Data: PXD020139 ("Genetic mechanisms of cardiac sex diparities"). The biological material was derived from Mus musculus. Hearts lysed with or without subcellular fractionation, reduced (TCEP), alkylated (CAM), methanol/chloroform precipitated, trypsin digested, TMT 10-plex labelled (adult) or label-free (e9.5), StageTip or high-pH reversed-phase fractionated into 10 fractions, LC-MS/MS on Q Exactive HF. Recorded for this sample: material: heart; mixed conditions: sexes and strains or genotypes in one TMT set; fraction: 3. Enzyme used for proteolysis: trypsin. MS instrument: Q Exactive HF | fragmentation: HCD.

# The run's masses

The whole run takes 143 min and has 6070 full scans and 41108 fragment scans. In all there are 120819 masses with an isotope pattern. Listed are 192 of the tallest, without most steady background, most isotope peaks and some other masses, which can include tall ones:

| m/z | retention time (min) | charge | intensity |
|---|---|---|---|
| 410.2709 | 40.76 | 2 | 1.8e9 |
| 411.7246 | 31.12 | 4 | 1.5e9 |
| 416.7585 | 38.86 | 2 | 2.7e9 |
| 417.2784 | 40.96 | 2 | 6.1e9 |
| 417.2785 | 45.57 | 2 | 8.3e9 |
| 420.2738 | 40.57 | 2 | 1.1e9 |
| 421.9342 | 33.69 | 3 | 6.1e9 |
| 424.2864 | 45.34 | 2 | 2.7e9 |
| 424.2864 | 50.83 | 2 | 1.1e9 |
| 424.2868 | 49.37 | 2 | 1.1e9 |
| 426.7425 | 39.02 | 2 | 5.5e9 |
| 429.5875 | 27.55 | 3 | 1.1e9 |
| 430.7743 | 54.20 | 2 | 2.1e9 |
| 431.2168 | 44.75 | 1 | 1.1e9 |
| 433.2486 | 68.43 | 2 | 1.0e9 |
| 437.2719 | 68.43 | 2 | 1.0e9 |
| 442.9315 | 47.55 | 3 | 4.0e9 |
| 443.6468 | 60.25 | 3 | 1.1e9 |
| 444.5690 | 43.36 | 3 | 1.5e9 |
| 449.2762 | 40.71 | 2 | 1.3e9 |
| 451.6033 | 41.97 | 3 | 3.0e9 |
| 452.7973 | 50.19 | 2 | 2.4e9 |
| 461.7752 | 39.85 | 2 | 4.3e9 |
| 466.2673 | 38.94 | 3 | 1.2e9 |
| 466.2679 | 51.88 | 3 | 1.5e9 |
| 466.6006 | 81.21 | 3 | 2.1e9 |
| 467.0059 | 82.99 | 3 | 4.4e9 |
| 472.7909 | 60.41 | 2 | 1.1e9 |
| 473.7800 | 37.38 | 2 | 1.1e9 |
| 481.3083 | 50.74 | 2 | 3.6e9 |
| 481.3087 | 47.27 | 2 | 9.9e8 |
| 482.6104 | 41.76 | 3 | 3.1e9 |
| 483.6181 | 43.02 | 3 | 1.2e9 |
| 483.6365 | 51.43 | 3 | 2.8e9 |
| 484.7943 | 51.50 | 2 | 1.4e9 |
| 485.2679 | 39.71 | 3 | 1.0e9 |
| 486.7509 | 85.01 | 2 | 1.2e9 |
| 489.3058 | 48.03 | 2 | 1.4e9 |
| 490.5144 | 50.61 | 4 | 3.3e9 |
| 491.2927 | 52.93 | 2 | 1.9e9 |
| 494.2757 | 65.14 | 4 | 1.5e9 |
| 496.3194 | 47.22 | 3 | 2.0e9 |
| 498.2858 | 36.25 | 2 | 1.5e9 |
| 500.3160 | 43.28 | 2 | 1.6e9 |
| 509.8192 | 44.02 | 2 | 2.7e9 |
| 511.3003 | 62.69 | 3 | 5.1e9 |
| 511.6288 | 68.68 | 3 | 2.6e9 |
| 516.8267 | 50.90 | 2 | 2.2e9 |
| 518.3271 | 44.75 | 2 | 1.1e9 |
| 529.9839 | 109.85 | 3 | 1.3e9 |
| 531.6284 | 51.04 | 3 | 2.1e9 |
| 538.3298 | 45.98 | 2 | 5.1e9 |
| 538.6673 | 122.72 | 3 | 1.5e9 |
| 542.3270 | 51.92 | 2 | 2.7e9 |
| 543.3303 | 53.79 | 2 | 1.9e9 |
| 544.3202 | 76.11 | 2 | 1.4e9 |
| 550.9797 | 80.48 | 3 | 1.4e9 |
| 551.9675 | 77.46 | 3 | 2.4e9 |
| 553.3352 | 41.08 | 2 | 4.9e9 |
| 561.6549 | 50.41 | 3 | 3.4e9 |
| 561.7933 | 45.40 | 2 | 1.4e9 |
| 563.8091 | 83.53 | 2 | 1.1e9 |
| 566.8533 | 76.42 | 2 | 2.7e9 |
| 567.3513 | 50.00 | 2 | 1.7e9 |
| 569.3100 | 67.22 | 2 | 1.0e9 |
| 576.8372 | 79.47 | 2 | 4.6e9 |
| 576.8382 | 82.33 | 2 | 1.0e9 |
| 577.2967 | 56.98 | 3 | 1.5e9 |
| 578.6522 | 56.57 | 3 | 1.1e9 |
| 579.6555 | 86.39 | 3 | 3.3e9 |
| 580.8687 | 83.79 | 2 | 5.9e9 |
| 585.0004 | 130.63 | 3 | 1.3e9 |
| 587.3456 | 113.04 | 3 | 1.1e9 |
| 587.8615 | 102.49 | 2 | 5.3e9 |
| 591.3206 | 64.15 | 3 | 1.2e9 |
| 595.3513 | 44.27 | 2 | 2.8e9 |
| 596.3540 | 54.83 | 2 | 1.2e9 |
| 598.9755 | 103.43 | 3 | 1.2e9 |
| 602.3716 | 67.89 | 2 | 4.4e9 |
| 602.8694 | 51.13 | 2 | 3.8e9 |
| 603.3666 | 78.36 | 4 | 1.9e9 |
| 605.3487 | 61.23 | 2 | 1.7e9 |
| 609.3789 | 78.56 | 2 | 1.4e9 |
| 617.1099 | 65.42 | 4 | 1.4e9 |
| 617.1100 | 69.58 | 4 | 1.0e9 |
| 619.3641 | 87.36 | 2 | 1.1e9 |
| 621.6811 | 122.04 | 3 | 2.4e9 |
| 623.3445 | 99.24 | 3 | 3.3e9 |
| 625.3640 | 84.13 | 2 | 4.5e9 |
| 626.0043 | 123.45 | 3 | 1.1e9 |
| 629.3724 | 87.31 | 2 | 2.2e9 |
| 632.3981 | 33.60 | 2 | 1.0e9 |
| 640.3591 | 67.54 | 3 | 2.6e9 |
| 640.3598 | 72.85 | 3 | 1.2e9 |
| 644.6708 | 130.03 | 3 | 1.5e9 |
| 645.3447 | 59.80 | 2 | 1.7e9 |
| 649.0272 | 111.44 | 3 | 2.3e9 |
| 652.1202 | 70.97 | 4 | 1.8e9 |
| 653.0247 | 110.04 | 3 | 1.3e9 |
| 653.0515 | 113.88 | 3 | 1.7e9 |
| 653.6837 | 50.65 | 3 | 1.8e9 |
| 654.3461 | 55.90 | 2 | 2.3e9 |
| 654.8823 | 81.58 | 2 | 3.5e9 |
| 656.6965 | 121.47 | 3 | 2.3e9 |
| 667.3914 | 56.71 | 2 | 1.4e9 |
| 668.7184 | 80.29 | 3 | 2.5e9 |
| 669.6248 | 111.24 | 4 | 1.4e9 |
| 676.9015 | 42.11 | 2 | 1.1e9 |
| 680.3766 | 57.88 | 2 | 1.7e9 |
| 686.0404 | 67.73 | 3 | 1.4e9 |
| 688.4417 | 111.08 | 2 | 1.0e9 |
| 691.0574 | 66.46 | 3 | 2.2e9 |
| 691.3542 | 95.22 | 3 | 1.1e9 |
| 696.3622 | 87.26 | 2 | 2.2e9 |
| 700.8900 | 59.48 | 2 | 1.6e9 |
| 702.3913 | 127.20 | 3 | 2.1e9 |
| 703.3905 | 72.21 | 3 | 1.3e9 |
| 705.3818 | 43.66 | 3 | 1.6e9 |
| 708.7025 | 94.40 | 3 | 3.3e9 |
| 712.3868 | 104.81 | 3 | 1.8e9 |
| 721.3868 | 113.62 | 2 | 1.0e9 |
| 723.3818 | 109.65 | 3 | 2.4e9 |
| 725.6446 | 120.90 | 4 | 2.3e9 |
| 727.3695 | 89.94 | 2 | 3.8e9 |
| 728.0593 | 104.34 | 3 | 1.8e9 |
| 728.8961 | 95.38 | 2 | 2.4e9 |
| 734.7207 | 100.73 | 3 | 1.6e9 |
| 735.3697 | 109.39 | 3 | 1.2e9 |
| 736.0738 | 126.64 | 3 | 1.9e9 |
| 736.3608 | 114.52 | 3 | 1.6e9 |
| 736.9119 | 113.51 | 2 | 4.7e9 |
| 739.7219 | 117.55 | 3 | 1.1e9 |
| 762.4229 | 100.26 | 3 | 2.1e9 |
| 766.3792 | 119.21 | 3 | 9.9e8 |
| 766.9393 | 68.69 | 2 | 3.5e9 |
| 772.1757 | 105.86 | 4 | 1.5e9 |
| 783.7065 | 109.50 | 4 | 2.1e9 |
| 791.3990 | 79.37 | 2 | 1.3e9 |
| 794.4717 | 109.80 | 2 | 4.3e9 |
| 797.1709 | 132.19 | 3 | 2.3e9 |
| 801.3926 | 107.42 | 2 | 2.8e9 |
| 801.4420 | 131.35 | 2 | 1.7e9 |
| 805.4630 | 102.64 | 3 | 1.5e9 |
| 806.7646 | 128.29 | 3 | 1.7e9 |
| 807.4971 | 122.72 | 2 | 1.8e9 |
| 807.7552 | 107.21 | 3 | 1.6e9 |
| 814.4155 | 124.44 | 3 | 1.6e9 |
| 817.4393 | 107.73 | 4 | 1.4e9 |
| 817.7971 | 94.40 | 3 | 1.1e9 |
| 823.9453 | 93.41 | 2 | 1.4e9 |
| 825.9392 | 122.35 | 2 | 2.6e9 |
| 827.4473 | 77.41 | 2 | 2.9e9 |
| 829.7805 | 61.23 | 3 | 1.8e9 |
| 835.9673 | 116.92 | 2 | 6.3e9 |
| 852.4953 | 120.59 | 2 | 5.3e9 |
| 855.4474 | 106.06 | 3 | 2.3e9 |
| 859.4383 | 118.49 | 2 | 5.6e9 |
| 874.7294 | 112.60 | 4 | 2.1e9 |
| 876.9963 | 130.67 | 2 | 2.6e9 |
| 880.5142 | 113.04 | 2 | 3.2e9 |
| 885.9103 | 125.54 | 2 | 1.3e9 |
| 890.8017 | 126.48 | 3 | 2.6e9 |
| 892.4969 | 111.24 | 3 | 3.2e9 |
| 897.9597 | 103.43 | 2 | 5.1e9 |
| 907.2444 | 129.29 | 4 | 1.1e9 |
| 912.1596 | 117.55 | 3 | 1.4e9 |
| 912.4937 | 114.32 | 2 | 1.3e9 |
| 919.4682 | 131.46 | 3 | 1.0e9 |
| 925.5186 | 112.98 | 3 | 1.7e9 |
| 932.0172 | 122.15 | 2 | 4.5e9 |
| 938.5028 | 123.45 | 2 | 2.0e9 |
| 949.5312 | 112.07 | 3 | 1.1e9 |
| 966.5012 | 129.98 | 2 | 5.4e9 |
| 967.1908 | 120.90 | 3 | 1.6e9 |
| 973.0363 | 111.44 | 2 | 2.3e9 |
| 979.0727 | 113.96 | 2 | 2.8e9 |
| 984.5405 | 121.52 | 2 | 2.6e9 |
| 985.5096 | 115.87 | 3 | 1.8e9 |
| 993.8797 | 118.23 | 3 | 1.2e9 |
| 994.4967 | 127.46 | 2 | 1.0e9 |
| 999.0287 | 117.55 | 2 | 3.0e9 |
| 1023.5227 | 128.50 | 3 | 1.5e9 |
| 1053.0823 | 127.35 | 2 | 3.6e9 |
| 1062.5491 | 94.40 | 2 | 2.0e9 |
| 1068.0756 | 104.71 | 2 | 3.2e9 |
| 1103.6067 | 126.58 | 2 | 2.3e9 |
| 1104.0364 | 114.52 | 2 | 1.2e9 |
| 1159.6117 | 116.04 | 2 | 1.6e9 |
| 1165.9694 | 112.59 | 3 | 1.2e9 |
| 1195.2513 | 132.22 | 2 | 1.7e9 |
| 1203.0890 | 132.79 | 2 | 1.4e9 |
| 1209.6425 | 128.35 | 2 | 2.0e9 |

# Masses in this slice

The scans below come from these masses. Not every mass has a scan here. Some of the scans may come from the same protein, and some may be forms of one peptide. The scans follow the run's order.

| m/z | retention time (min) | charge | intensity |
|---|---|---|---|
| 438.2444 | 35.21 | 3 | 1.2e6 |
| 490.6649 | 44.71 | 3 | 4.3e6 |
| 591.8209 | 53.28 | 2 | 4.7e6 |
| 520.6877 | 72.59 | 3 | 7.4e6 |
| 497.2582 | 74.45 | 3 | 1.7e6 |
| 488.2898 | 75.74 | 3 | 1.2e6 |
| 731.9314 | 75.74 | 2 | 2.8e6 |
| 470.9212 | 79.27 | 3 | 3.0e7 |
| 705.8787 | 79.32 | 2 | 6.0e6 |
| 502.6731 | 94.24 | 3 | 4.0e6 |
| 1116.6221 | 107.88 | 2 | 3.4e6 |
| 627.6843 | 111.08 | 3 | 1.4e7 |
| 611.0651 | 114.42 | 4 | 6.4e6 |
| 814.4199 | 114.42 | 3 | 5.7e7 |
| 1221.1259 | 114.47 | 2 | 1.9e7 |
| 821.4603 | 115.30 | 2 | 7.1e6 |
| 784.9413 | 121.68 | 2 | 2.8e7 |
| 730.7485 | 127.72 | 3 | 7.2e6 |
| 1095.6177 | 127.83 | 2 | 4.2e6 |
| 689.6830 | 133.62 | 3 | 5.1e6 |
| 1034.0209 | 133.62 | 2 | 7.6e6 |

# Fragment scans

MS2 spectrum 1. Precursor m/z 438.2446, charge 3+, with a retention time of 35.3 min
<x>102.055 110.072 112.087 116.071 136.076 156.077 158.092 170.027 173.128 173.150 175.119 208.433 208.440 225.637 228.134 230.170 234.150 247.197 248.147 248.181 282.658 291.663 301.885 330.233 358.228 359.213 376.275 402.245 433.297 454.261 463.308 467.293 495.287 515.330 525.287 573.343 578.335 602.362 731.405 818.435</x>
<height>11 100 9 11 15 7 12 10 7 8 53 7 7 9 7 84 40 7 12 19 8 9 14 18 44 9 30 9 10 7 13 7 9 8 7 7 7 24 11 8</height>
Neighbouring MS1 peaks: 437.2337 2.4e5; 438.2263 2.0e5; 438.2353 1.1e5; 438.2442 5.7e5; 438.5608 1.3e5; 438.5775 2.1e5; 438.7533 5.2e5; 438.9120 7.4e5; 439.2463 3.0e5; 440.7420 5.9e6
Potential peptides:
  [TMT6plex]-QHSESLNIR, confident
From: Intercellular adhesion molecule 2 (Icam2, P35330)
Matched peaks:
imm H 110.07
intact tag 230.17
y1 175.12
b1 358.23
y5 602.36
a1 330.23
b2++ 248.15
y1-NH3 158.09
imm E 102.06
y6 731.41
b2 495.29
imm R-NH3 112.09
b3++ 291.66
y3 402.25
y7 818.44
b3-H2O++ 282.66
y4 515.33
a2 467.29
int(LN) 228.13

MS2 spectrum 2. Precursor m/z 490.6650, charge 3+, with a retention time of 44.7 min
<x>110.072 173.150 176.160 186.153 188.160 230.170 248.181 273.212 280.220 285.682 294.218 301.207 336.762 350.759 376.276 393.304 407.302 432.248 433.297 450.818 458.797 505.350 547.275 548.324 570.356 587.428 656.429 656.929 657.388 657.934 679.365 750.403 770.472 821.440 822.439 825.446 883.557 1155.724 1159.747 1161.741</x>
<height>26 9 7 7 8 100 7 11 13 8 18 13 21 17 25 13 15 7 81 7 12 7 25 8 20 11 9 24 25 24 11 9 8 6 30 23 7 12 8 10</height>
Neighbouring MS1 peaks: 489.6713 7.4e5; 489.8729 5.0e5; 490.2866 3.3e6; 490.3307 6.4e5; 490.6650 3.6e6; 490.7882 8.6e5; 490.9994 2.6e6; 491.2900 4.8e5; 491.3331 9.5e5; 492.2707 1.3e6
Potential peptides:
  [TMT6plex]-K[TMT6plex]LLSHGK[TMT6plex], confident
From: Large ribosomal subunit protein eL6 (Rpl6, P47911)
Matched peaks:
intact tag 230.17
y2 433.30
imm H 110.07
y1 376.28
y4 657.39
y3 570.36
b1++ 294.22
b2++ 350.76
b3++ 407.30
b1 587.43
y5 770.47
y3++ 285.68
y6 883.56
b4++ 450.82

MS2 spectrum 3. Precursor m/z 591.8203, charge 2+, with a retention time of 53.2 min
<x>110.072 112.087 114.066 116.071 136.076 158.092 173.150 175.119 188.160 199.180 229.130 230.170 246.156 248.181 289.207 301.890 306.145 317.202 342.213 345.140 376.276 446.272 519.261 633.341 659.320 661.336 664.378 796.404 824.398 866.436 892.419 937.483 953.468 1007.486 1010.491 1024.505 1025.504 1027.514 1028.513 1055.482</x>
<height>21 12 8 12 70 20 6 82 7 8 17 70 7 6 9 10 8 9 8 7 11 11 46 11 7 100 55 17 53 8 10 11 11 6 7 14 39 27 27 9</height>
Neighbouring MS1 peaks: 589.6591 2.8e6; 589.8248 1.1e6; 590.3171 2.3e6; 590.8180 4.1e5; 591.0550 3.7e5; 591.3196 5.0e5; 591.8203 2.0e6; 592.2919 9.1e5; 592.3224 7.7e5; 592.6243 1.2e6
Potential peptides:
  [TMT6plex]-SSDAAYLAR, confident
From: 3-ketoacyl-CoA thiolase, mitochondrial (Acaa2, Q8BWT1)
Matched peaks:
b5 661.34
y1 175.12
imm Y 136.08
intact tag 230.17
y6 664.38
b6 824.40
b3 519.26
y1-NH3 158.09
y2-NH3 229.13
a6 796.40
imm R-NH3 112.09
b7 937.48
a5 633.34
a1 289.21
b1 317.20
y3-NH3 342.21
y8 866.44
int(AAY) 306.15
y2 246.16
int(SDAA) 345.14

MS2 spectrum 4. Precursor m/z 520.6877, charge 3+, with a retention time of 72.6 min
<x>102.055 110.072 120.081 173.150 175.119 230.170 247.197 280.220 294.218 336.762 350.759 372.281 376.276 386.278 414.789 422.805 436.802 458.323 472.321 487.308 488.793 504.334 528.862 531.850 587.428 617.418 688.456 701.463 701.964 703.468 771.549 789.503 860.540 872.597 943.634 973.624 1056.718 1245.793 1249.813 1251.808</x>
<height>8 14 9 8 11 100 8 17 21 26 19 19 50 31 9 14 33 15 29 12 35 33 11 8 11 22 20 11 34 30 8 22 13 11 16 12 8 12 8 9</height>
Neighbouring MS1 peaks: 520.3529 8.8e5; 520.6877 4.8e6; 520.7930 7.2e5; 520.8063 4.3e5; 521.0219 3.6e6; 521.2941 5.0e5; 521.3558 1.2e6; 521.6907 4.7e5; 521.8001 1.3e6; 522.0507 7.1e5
Potential peptides:
  [TMT6plex]-K[TMT6plex]AIATLQK[TMT6plex], possible
  [TMT6plex]-K[TMT6plex]AAITLQK[TMT6plex], unlikely
Matched peaks under the best match:
intact tag 230.17
y1 376.28
y2 504.33
b3++ 386.28
b5++ 472.32
y3 617.42
y5 789.50
b1++ 294.22
b5 943.63
y7 973.62
b6++ 528.86
b1 587.43
b6 1056.72
b3 771.55

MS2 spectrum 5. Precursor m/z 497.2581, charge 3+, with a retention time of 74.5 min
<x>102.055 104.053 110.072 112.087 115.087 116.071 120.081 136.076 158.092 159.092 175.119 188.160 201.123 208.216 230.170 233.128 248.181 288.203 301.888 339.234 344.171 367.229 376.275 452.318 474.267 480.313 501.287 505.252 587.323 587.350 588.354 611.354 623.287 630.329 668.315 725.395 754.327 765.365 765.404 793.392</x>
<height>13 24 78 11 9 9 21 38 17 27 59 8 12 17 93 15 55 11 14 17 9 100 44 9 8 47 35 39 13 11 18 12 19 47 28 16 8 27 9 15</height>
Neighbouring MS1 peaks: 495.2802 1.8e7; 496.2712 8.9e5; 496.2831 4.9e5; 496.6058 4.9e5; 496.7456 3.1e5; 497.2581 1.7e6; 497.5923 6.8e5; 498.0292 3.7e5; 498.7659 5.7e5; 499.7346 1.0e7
Potential peptides:
  [TMT6plex]-HLMNPYGSWR, confident
From: Large ribosomal subunit protein mL45 (Mrpl45, Q9D0Q7)
Matched peaks:
b1 367.23
intact tag 230.17
imm H 110.07
y1 175.12
b2 480.31
y4 505.25
imm Y 136.08
y5 668.32
y6 765.37
imm W 159.09
imm M 104.05
a1 339.23
y1-NH3 158.09
b4 725.40
b3 611.35
imm R-NH3 112.09
y2-NH3 344.17
a2 452.32

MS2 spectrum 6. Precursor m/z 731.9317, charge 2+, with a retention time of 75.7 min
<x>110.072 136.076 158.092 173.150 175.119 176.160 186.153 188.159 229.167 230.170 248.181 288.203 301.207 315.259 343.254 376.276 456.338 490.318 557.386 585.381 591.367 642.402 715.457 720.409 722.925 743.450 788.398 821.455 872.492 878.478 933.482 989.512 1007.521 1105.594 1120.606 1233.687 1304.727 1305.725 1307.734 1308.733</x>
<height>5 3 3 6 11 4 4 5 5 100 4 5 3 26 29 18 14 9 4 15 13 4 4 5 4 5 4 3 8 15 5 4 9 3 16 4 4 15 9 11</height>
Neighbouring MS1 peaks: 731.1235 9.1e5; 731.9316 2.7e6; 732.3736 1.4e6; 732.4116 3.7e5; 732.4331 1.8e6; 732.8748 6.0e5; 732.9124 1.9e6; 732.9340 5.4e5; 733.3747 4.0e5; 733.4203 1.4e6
Potential peptides:
  [TMT6plex]-ILEGTETNK[TMT6plex], confident
From: Small ribosomal subunit protein mS22 (Mrps22, Q9CXW2)
Matched peaks:
intact tag 230.17
b1 343.25
a1 315.26
y1 376.28
y8 1120.61
y6 878.48
b3 585.38
b2 456.34
y3 591.37
y7 1007.52
y2 490.32
b6 872.49
b5 743.45
y4 720.41
b4 642.40
a3 557.39
a5 715.46
y7-H2O 989.51
precursor-H2O++ 722.93
y5 821.46

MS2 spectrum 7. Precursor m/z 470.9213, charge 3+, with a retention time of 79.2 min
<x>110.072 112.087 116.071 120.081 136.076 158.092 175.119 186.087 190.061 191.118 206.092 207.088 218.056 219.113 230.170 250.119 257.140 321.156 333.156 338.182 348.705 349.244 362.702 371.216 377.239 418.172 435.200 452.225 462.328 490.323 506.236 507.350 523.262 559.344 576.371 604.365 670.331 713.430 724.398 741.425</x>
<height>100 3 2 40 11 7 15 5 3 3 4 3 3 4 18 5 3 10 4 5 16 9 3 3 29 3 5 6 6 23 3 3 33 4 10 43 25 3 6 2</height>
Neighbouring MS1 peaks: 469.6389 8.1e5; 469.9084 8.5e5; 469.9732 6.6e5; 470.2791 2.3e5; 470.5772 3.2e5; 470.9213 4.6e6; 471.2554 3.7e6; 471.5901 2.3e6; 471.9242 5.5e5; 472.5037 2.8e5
Potential peptides:
  [TMT6plex]-FLNHFANYR, confident
From: NADH dehydrogenase [ubiquinone] 1 alpha subcomplex subunit 9, mitochondrial (Ndufa9, Q9DC69)
Matched peaks:
imm H 110.07
b3 604.37
imm F 120.08
y4 523.26
b1 377.24
y5 670.33
b2 490.32
intact tag 230.17
y1 175.12
imm Y 136.08
a3 576.37
y2-NH3 321.16
a1 349.24
y1-NH3 158.09
b4-NH3 724.40
y3 452.23
a2 462.33
int(AN) 186.09
y3-NH3 435.20
y2 338.18
int(FA) 219.11
int(FAN) 333.16
b4-NH3++ 362.70
int(FA-CO) 191.12
b4++ 371.22
imm R-NH3 112.09
y4-NH3 506.24
a4 713.43
b4 741.43

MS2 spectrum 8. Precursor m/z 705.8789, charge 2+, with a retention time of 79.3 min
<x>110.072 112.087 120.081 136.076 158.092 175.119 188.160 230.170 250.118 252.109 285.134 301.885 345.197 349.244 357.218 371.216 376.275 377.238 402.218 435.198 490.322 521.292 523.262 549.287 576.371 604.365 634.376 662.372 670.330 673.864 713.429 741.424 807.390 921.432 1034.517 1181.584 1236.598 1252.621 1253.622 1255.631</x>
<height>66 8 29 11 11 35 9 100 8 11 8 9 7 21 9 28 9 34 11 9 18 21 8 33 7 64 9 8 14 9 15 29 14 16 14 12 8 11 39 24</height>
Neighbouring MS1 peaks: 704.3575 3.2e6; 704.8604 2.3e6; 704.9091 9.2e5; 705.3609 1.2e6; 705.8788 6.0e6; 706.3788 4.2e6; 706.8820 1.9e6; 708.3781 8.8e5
The same neutral mass as scan 7, in a different charge state and at about the same time. Shared peaks include that scan's b1, b2, b3, b4, b4++, y1, y4 and y5.
Potential peptides:
  [TMT6plex]-FLNHFANYR, confident
From: NADH dehydrogenase [ubiquinone] 1 alpha subcomplex subunit 9, mitochondrial (Ndufa9, Q9DC69)
Matched peaks:
intact tag 230.17
imm H 110.07
b3 604.37
y1 175.12
b1 377.24
imm F 120.08
b4 741.42
b4++ 371.22
a1 349.24
b2 490.32
y7 921.43
a4 713.43
y6 807.39
y5 670.33
y8 1034.52
imm Y 136.08
y1-NH3 158.09
int(NH) 252.11
y3-NH3 435.20
imm R-NH3 112.09
int(HF) 285.13
y4 523.26
a3 576.37

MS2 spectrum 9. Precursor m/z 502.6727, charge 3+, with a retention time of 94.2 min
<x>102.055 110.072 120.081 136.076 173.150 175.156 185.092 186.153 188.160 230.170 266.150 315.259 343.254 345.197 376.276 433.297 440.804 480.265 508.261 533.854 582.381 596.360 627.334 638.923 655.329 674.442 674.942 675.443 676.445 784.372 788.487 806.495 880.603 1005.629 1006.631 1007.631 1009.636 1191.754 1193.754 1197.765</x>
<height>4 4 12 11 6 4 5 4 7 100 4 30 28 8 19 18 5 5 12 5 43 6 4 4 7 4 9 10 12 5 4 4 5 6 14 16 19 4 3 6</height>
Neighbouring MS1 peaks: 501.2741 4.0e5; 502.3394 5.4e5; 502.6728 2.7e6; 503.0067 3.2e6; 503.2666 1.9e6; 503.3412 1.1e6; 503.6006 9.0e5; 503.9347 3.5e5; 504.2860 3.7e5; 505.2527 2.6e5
Potential peptides:
  [TMT6plex]-LPSVFK[TMT6plex]K[TMT6plex], confident
From: 3-ketoacyl-CoA thiolase, mitochondrial (Acaa2, Q8BWT1)
Matched peaks:
intact tag 230.17
y6++ 582.38
a1 315.26
b1 343.25
y1 376.28
imm F 120.08
y5++ 533.85
y3++ 440.80
y3 880.60
int(PSVFK[TMT6plex]) 788.49

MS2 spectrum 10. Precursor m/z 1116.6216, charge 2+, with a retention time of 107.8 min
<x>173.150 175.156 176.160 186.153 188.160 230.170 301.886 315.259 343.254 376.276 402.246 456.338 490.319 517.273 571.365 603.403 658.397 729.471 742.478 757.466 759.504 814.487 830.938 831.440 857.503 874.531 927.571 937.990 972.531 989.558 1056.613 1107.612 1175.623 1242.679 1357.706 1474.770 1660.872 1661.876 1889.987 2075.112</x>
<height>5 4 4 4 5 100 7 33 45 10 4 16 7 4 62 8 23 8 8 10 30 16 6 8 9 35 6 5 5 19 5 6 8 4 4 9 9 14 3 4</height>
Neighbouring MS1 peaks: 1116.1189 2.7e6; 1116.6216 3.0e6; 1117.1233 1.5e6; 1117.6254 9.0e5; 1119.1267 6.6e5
Potential peptides: no peptide assigned

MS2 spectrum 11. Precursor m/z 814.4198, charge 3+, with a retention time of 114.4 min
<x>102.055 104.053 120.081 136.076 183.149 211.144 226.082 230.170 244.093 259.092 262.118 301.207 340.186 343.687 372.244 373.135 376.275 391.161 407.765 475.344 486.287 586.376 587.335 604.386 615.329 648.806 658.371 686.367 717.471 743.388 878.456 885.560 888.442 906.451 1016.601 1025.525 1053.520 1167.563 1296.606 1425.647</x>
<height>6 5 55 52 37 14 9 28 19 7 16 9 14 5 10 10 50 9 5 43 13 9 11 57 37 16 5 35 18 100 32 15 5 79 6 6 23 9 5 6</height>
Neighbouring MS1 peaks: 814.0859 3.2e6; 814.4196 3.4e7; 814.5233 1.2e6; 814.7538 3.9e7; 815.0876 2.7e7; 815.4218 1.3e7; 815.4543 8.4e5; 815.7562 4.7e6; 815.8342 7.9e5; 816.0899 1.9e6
Potential peptides:
  [TMT6plex]-AANEAGYFNEEMAPIEVK[TMT6plex], confident
From: 3-ketoacyl-CoA thiolase, mitochondrial (Acaa2, Q8BWT1)
Matched peaks:
b6 743.39
b7 906.45
y3 604.39
imm F 120.08
imm Y 136.08
y1 376.28
y2 475.34
b4 615.33
int(PI-CO) 183.15
b5 686.37
a7 878.46
intact tag 230.17
b8 1053.52
int(NE) 244.09
y4 717.47
int(FN) 262.12
y6 885.56
int(PI) 211.14
int(PIE) 340.19
b3 486.29
a4 587.34
b2 372.24
int(NEE) 373.14
int(FNE) 391.16
y3-H2O 586.38
int(NE-H2O) 226.08
b1 301.21
b9 1167.56
int(EE) 259.09
y7 1016.60
imm E 102.06
b11 1425.65
a8 1025.53
imm M 104.05
b10 1296.61
y5++ 407.77
b7-H2O 888.44
a5 658.37

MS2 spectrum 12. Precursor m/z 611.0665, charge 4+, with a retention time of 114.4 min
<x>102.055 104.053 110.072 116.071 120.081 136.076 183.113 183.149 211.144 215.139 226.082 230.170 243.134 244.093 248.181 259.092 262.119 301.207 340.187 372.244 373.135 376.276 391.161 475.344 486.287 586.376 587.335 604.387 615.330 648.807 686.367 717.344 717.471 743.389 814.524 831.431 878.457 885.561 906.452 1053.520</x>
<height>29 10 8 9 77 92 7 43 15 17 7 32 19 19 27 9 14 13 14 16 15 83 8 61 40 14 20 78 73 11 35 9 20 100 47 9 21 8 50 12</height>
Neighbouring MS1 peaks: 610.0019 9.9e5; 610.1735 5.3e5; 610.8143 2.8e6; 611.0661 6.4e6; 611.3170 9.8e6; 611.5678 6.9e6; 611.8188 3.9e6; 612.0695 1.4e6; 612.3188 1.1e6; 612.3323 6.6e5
Same neutral mass as scan 11, at another charge and at about the same time. Recurring here: that scan's b6, b7, b8, y1, y2, y3, y4 and y6.
Potential peptides:
  [TMT6plex]-AANEAGYFNEEMAPIEVK[TMT6plex], confident
From: 3-ketoacyl-CoA thiolase, mitochondrial (Acaa2, Q8BWT1)
Matched peaks:
b6 743.39
imm Y 136.08
y1 376.28
y3 604.39
imm F 120.08
b4 615.33
y2 475.34
b7 906.45
y5 814.52
int(PI-CO) 183.15
b3 486.29
b5 686.37
intact tag 230.17
imm E 102.06
a7 878.46
a4 587.34
y4 717.47
int(NE) 244.09
int(IE) 243.13
int(IE-CO) 215.14
b2 372.24
int(NEE) 373.14
int(PI) 211.14
int(FN) 262.12
int(PIE) 340.19
y3-H2O 586.38
b1 301.21
b8 1053.52
imm M 104.05
int(EE) 259.09
y6 885.56
int(FNE) 391.16
int(NE-H2O) 226.08

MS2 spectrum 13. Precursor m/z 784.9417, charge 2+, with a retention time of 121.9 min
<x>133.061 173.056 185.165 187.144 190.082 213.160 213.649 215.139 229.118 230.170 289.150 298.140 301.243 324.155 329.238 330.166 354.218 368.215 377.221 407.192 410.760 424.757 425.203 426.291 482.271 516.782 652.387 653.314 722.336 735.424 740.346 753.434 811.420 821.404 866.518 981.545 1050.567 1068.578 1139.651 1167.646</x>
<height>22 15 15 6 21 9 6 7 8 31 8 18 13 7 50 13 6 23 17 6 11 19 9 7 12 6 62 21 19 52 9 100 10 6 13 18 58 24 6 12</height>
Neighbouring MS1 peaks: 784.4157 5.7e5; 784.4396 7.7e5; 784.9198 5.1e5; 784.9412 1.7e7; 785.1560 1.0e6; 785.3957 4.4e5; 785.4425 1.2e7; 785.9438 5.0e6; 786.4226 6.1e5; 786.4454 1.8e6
Potential peptides:
  [TMT6plex]-VPPETIDSVIVGN, confident
From: 3-ketoacyl-CoA thiolase, mitochondrial (Acaa2, Q8BWT1)
Matched peaks:
b5 753.43
b4 652.39
b8-H2O 1050.57
b5-H2O 735.42
b1 329.24
intact tag 230.17
b8 1068.58
y1 133.06
int(PPETID) 653.31
y2 190.08
b7 981.55
int(VI-CO) 185.17
y2-NH3 173.06
int(TID) 330.17
a1 301.24
b6 866.52
b9 1167.65
int(PPET) 425.20
int(VI) 213.16
y3 289.15
int(ID) 229.12
int(TI) 215.14
b2 426.29
int(PPE) 324.16
int(TI-CO) 187.14
a9 1139.65

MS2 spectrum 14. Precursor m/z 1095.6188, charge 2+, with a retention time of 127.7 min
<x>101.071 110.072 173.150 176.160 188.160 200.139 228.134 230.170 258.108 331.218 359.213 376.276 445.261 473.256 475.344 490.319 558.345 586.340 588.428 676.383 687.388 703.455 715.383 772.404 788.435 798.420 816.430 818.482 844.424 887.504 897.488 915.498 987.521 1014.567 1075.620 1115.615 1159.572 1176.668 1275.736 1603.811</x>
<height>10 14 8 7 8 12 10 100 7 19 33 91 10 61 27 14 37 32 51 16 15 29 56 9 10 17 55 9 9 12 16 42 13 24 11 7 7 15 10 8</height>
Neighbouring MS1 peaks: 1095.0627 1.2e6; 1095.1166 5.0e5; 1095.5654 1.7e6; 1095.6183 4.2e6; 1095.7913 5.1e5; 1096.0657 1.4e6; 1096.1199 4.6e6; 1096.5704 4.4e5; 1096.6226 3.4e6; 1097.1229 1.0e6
Potential peptides:
  [TMT6plex]-ENIETVVTGSLDDLVK[TMT6plex], confident
From: Superkiller complex protein 8 (Skic8, Q9ERF3)
Matched peaks:
intact tag 230.17
y1 376.28
b2 473.26
b4 715.38
b5 816.43
y3 588.43
b6 915.50
a3 558.35
b1 359.21
b3 586.34
y4 703.46
y2 475.34
b7 1014.57
a1 331.22
b5-H2O 798.42
b6-H2O 897.49
y9 1176.67
a4 687.39
int(NI-CO) 200.14
a6 887.50
y8 1075.62
y10 1275.74
a2 445.26
int(NI) 228.13
a5 788.44
y5 818.48
b8 1115.62

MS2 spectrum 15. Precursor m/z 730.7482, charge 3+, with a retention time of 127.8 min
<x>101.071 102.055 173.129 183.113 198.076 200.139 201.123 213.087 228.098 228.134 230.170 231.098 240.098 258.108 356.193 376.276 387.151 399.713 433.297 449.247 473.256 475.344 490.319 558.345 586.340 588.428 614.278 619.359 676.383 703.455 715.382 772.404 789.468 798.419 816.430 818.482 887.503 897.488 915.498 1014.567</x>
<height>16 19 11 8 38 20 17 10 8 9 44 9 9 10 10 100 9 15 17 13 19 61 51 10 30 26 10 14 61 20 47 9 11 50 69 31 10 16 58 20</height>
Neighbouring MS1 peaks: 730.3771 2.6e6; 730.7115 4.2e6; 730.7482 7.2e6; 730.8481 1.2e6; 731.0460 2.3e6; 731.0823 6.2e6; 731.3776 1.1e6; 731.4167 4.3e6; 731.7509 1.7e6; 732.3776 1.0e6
Same neutral mass as scan 14, at another charge and at about the same time. The peaks in common include scan 14's b5, b6, b7, y1, y2, y3, y4 and y5.
Potential peptides:
  [TMT6plex]-ENIETVVTGSLDDLVK[TMT6plex], confident
From: Superkiller complex protein 8 (Skic8, Q9ERF3)
Matched peaks:
y1 376.28
b5 816.43
y2 475.34
b6 915.50
b5-H2O 798.42
b4 715.38
intact tag 230.17
y5 818.48
b3 586.34
y3 588.43
y4 703.46
int(NI-CO) 200.14
b7 1014.57
b2 473.26
imm E 102.06
int(TV) 201.12
b6-H2O 897.49
int(TV-CO) 173.13
a3 558.35
int(ET-H2O) 213.09
a6 887.50
int(ET) 231.10
int(NI) 228.13
int(TV-H2O) 183.11

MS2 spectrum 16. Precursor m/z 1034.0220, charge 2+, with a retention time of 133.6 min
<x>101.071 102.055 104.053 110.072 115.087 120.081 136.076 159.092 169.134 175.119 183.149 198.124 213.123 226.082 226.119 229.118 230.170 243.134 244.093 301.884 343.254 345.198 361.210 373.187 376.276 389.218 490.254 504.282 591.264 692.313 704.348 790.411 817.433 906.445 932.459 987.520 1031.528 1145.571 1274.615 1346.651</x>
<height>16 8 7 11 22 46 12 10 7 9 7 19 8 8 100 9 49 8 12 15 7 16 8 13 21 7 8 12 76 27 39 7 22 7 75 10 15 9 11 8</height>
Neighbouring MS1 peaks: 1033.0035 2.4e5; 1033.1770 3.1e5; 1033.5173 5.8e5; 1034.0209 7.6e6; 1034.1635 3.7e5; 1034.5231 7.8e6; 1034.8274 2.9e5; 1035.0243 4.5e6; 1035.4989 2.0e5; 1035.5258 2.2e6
Potential peptides:
  [TMT6plex]-DMDLIDVNEAFAPQFL, confident
From: 3-ketoacyl-CoA thiolase, mitochondrial (Acaa2, Q8BWT1)
Matched peaks:
int(PQ) 226.12
b3 591.26
b6 932.46
intact tag 230.17
imm F 120.08
b4 704.35
b5 817.43
int(PQ-CO) 198.12
imm Q 101.07
b1 345.20
b7 1031.53
int(PQF) 373.19
int(NE) 244.09
y4 504.28
b9 1274.62
b8 1145.57
int(DL) 229.12
y12-NH3 1346.65
imm E 102.06
int(NE-H2O) 226.08
imm M 104.05
y3-H2O 389.22

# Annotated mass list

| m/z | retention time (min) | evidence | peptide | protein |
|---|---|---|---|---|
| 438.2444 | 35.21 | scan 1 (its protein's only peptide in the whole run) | [TMT6plex]-QHSESLNIR | Icam2 (rests on one peptide) |
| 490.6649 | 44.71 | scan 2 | [TMT6plex]-K[TMT6plex]LLSHGK[TMT6plex] | Rpl6 |
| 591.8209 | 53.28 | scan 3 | [TMT6plex]-SSDAAYLAR | Acaa2 |
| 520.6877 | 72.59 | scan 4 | [TMT6plex]-K[TMT6plex]AIATLQK[TMT6plex] (only a guess) | - |
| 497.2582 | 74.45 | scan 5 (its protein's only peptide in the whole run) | [TMT6plex]-HLMNPYGSWR | Mrpl45 (rests on one peptide) |
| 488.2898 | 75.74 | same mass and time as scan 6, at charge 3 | [TMT6plex]-ILEGTETNK[TMT6plex] | Mrps22 |
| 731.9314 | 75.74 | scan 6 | [TMT6plex]-ILEGTETNK[TMT6plex] | Mrps22 |
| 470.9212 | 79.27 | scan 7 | [TMT6plex]-FLNHFANYR | Ndufa9 |
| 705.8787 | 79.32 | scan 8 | [TMT6plex]-FLNHFANYR | Ndufa9 |
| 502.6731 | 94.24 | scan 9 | [TMT6plex]-LPSVFK[TMT6plex]K[TMT6plex] | Acaa2 |
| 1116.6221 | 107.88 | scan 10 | unknown | - |
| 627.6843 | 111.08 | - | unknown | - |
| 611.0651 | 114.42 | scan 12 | [TMT6plex]-AANEAGYFNEEMAPIEVK[TMT6plex] | Acaa2 |
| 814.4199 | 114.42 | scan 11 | [TMT6plex]-AANEAGYFNEEMAPIEVK[TMT6plex] | Acaa2 |
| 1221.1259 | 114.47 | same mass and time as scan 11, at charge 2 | [TMT6plex]-AANEAGYFNEEMAPIEVK[TMT6plex] | Acaa2 |
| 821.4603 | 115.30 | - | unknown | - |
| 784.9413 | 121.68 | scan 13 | [TMT6plex]-VPPETIDSVIVGN | Acaa2 |
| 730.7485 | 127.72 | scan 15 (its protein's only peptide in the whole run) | [TMT6plex]-ENIETVVTGSLDDLVK[TMT6plex] | Skic8 (rests on one peptide) |
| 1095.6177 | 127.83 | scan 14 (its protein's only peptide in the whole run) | [TMT6plex]-ENIETVVTGSLDDLVK[TMT6plex] | Skic8 (rests on one peptide) |
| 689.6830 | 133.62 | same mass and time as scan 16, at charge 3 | [TMT6plex]-DMDLIDVNEAFAPQFL | Acaa2 |
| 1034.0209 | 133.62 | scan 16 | [TMT6plex]-DMDLIDVNEAFAPQFL | Acaa2 |

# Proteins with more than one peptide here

- Scans 3, 9, 11, 12, 13 and 16: 5 peptides of 3-ketoacyl-CoA thiolase, mitochondrial (Acaa2, Q8BWT1). These scans cover residues 46-58, 63-71, 192-209, 235-241 and 313-328 of its 397 residues.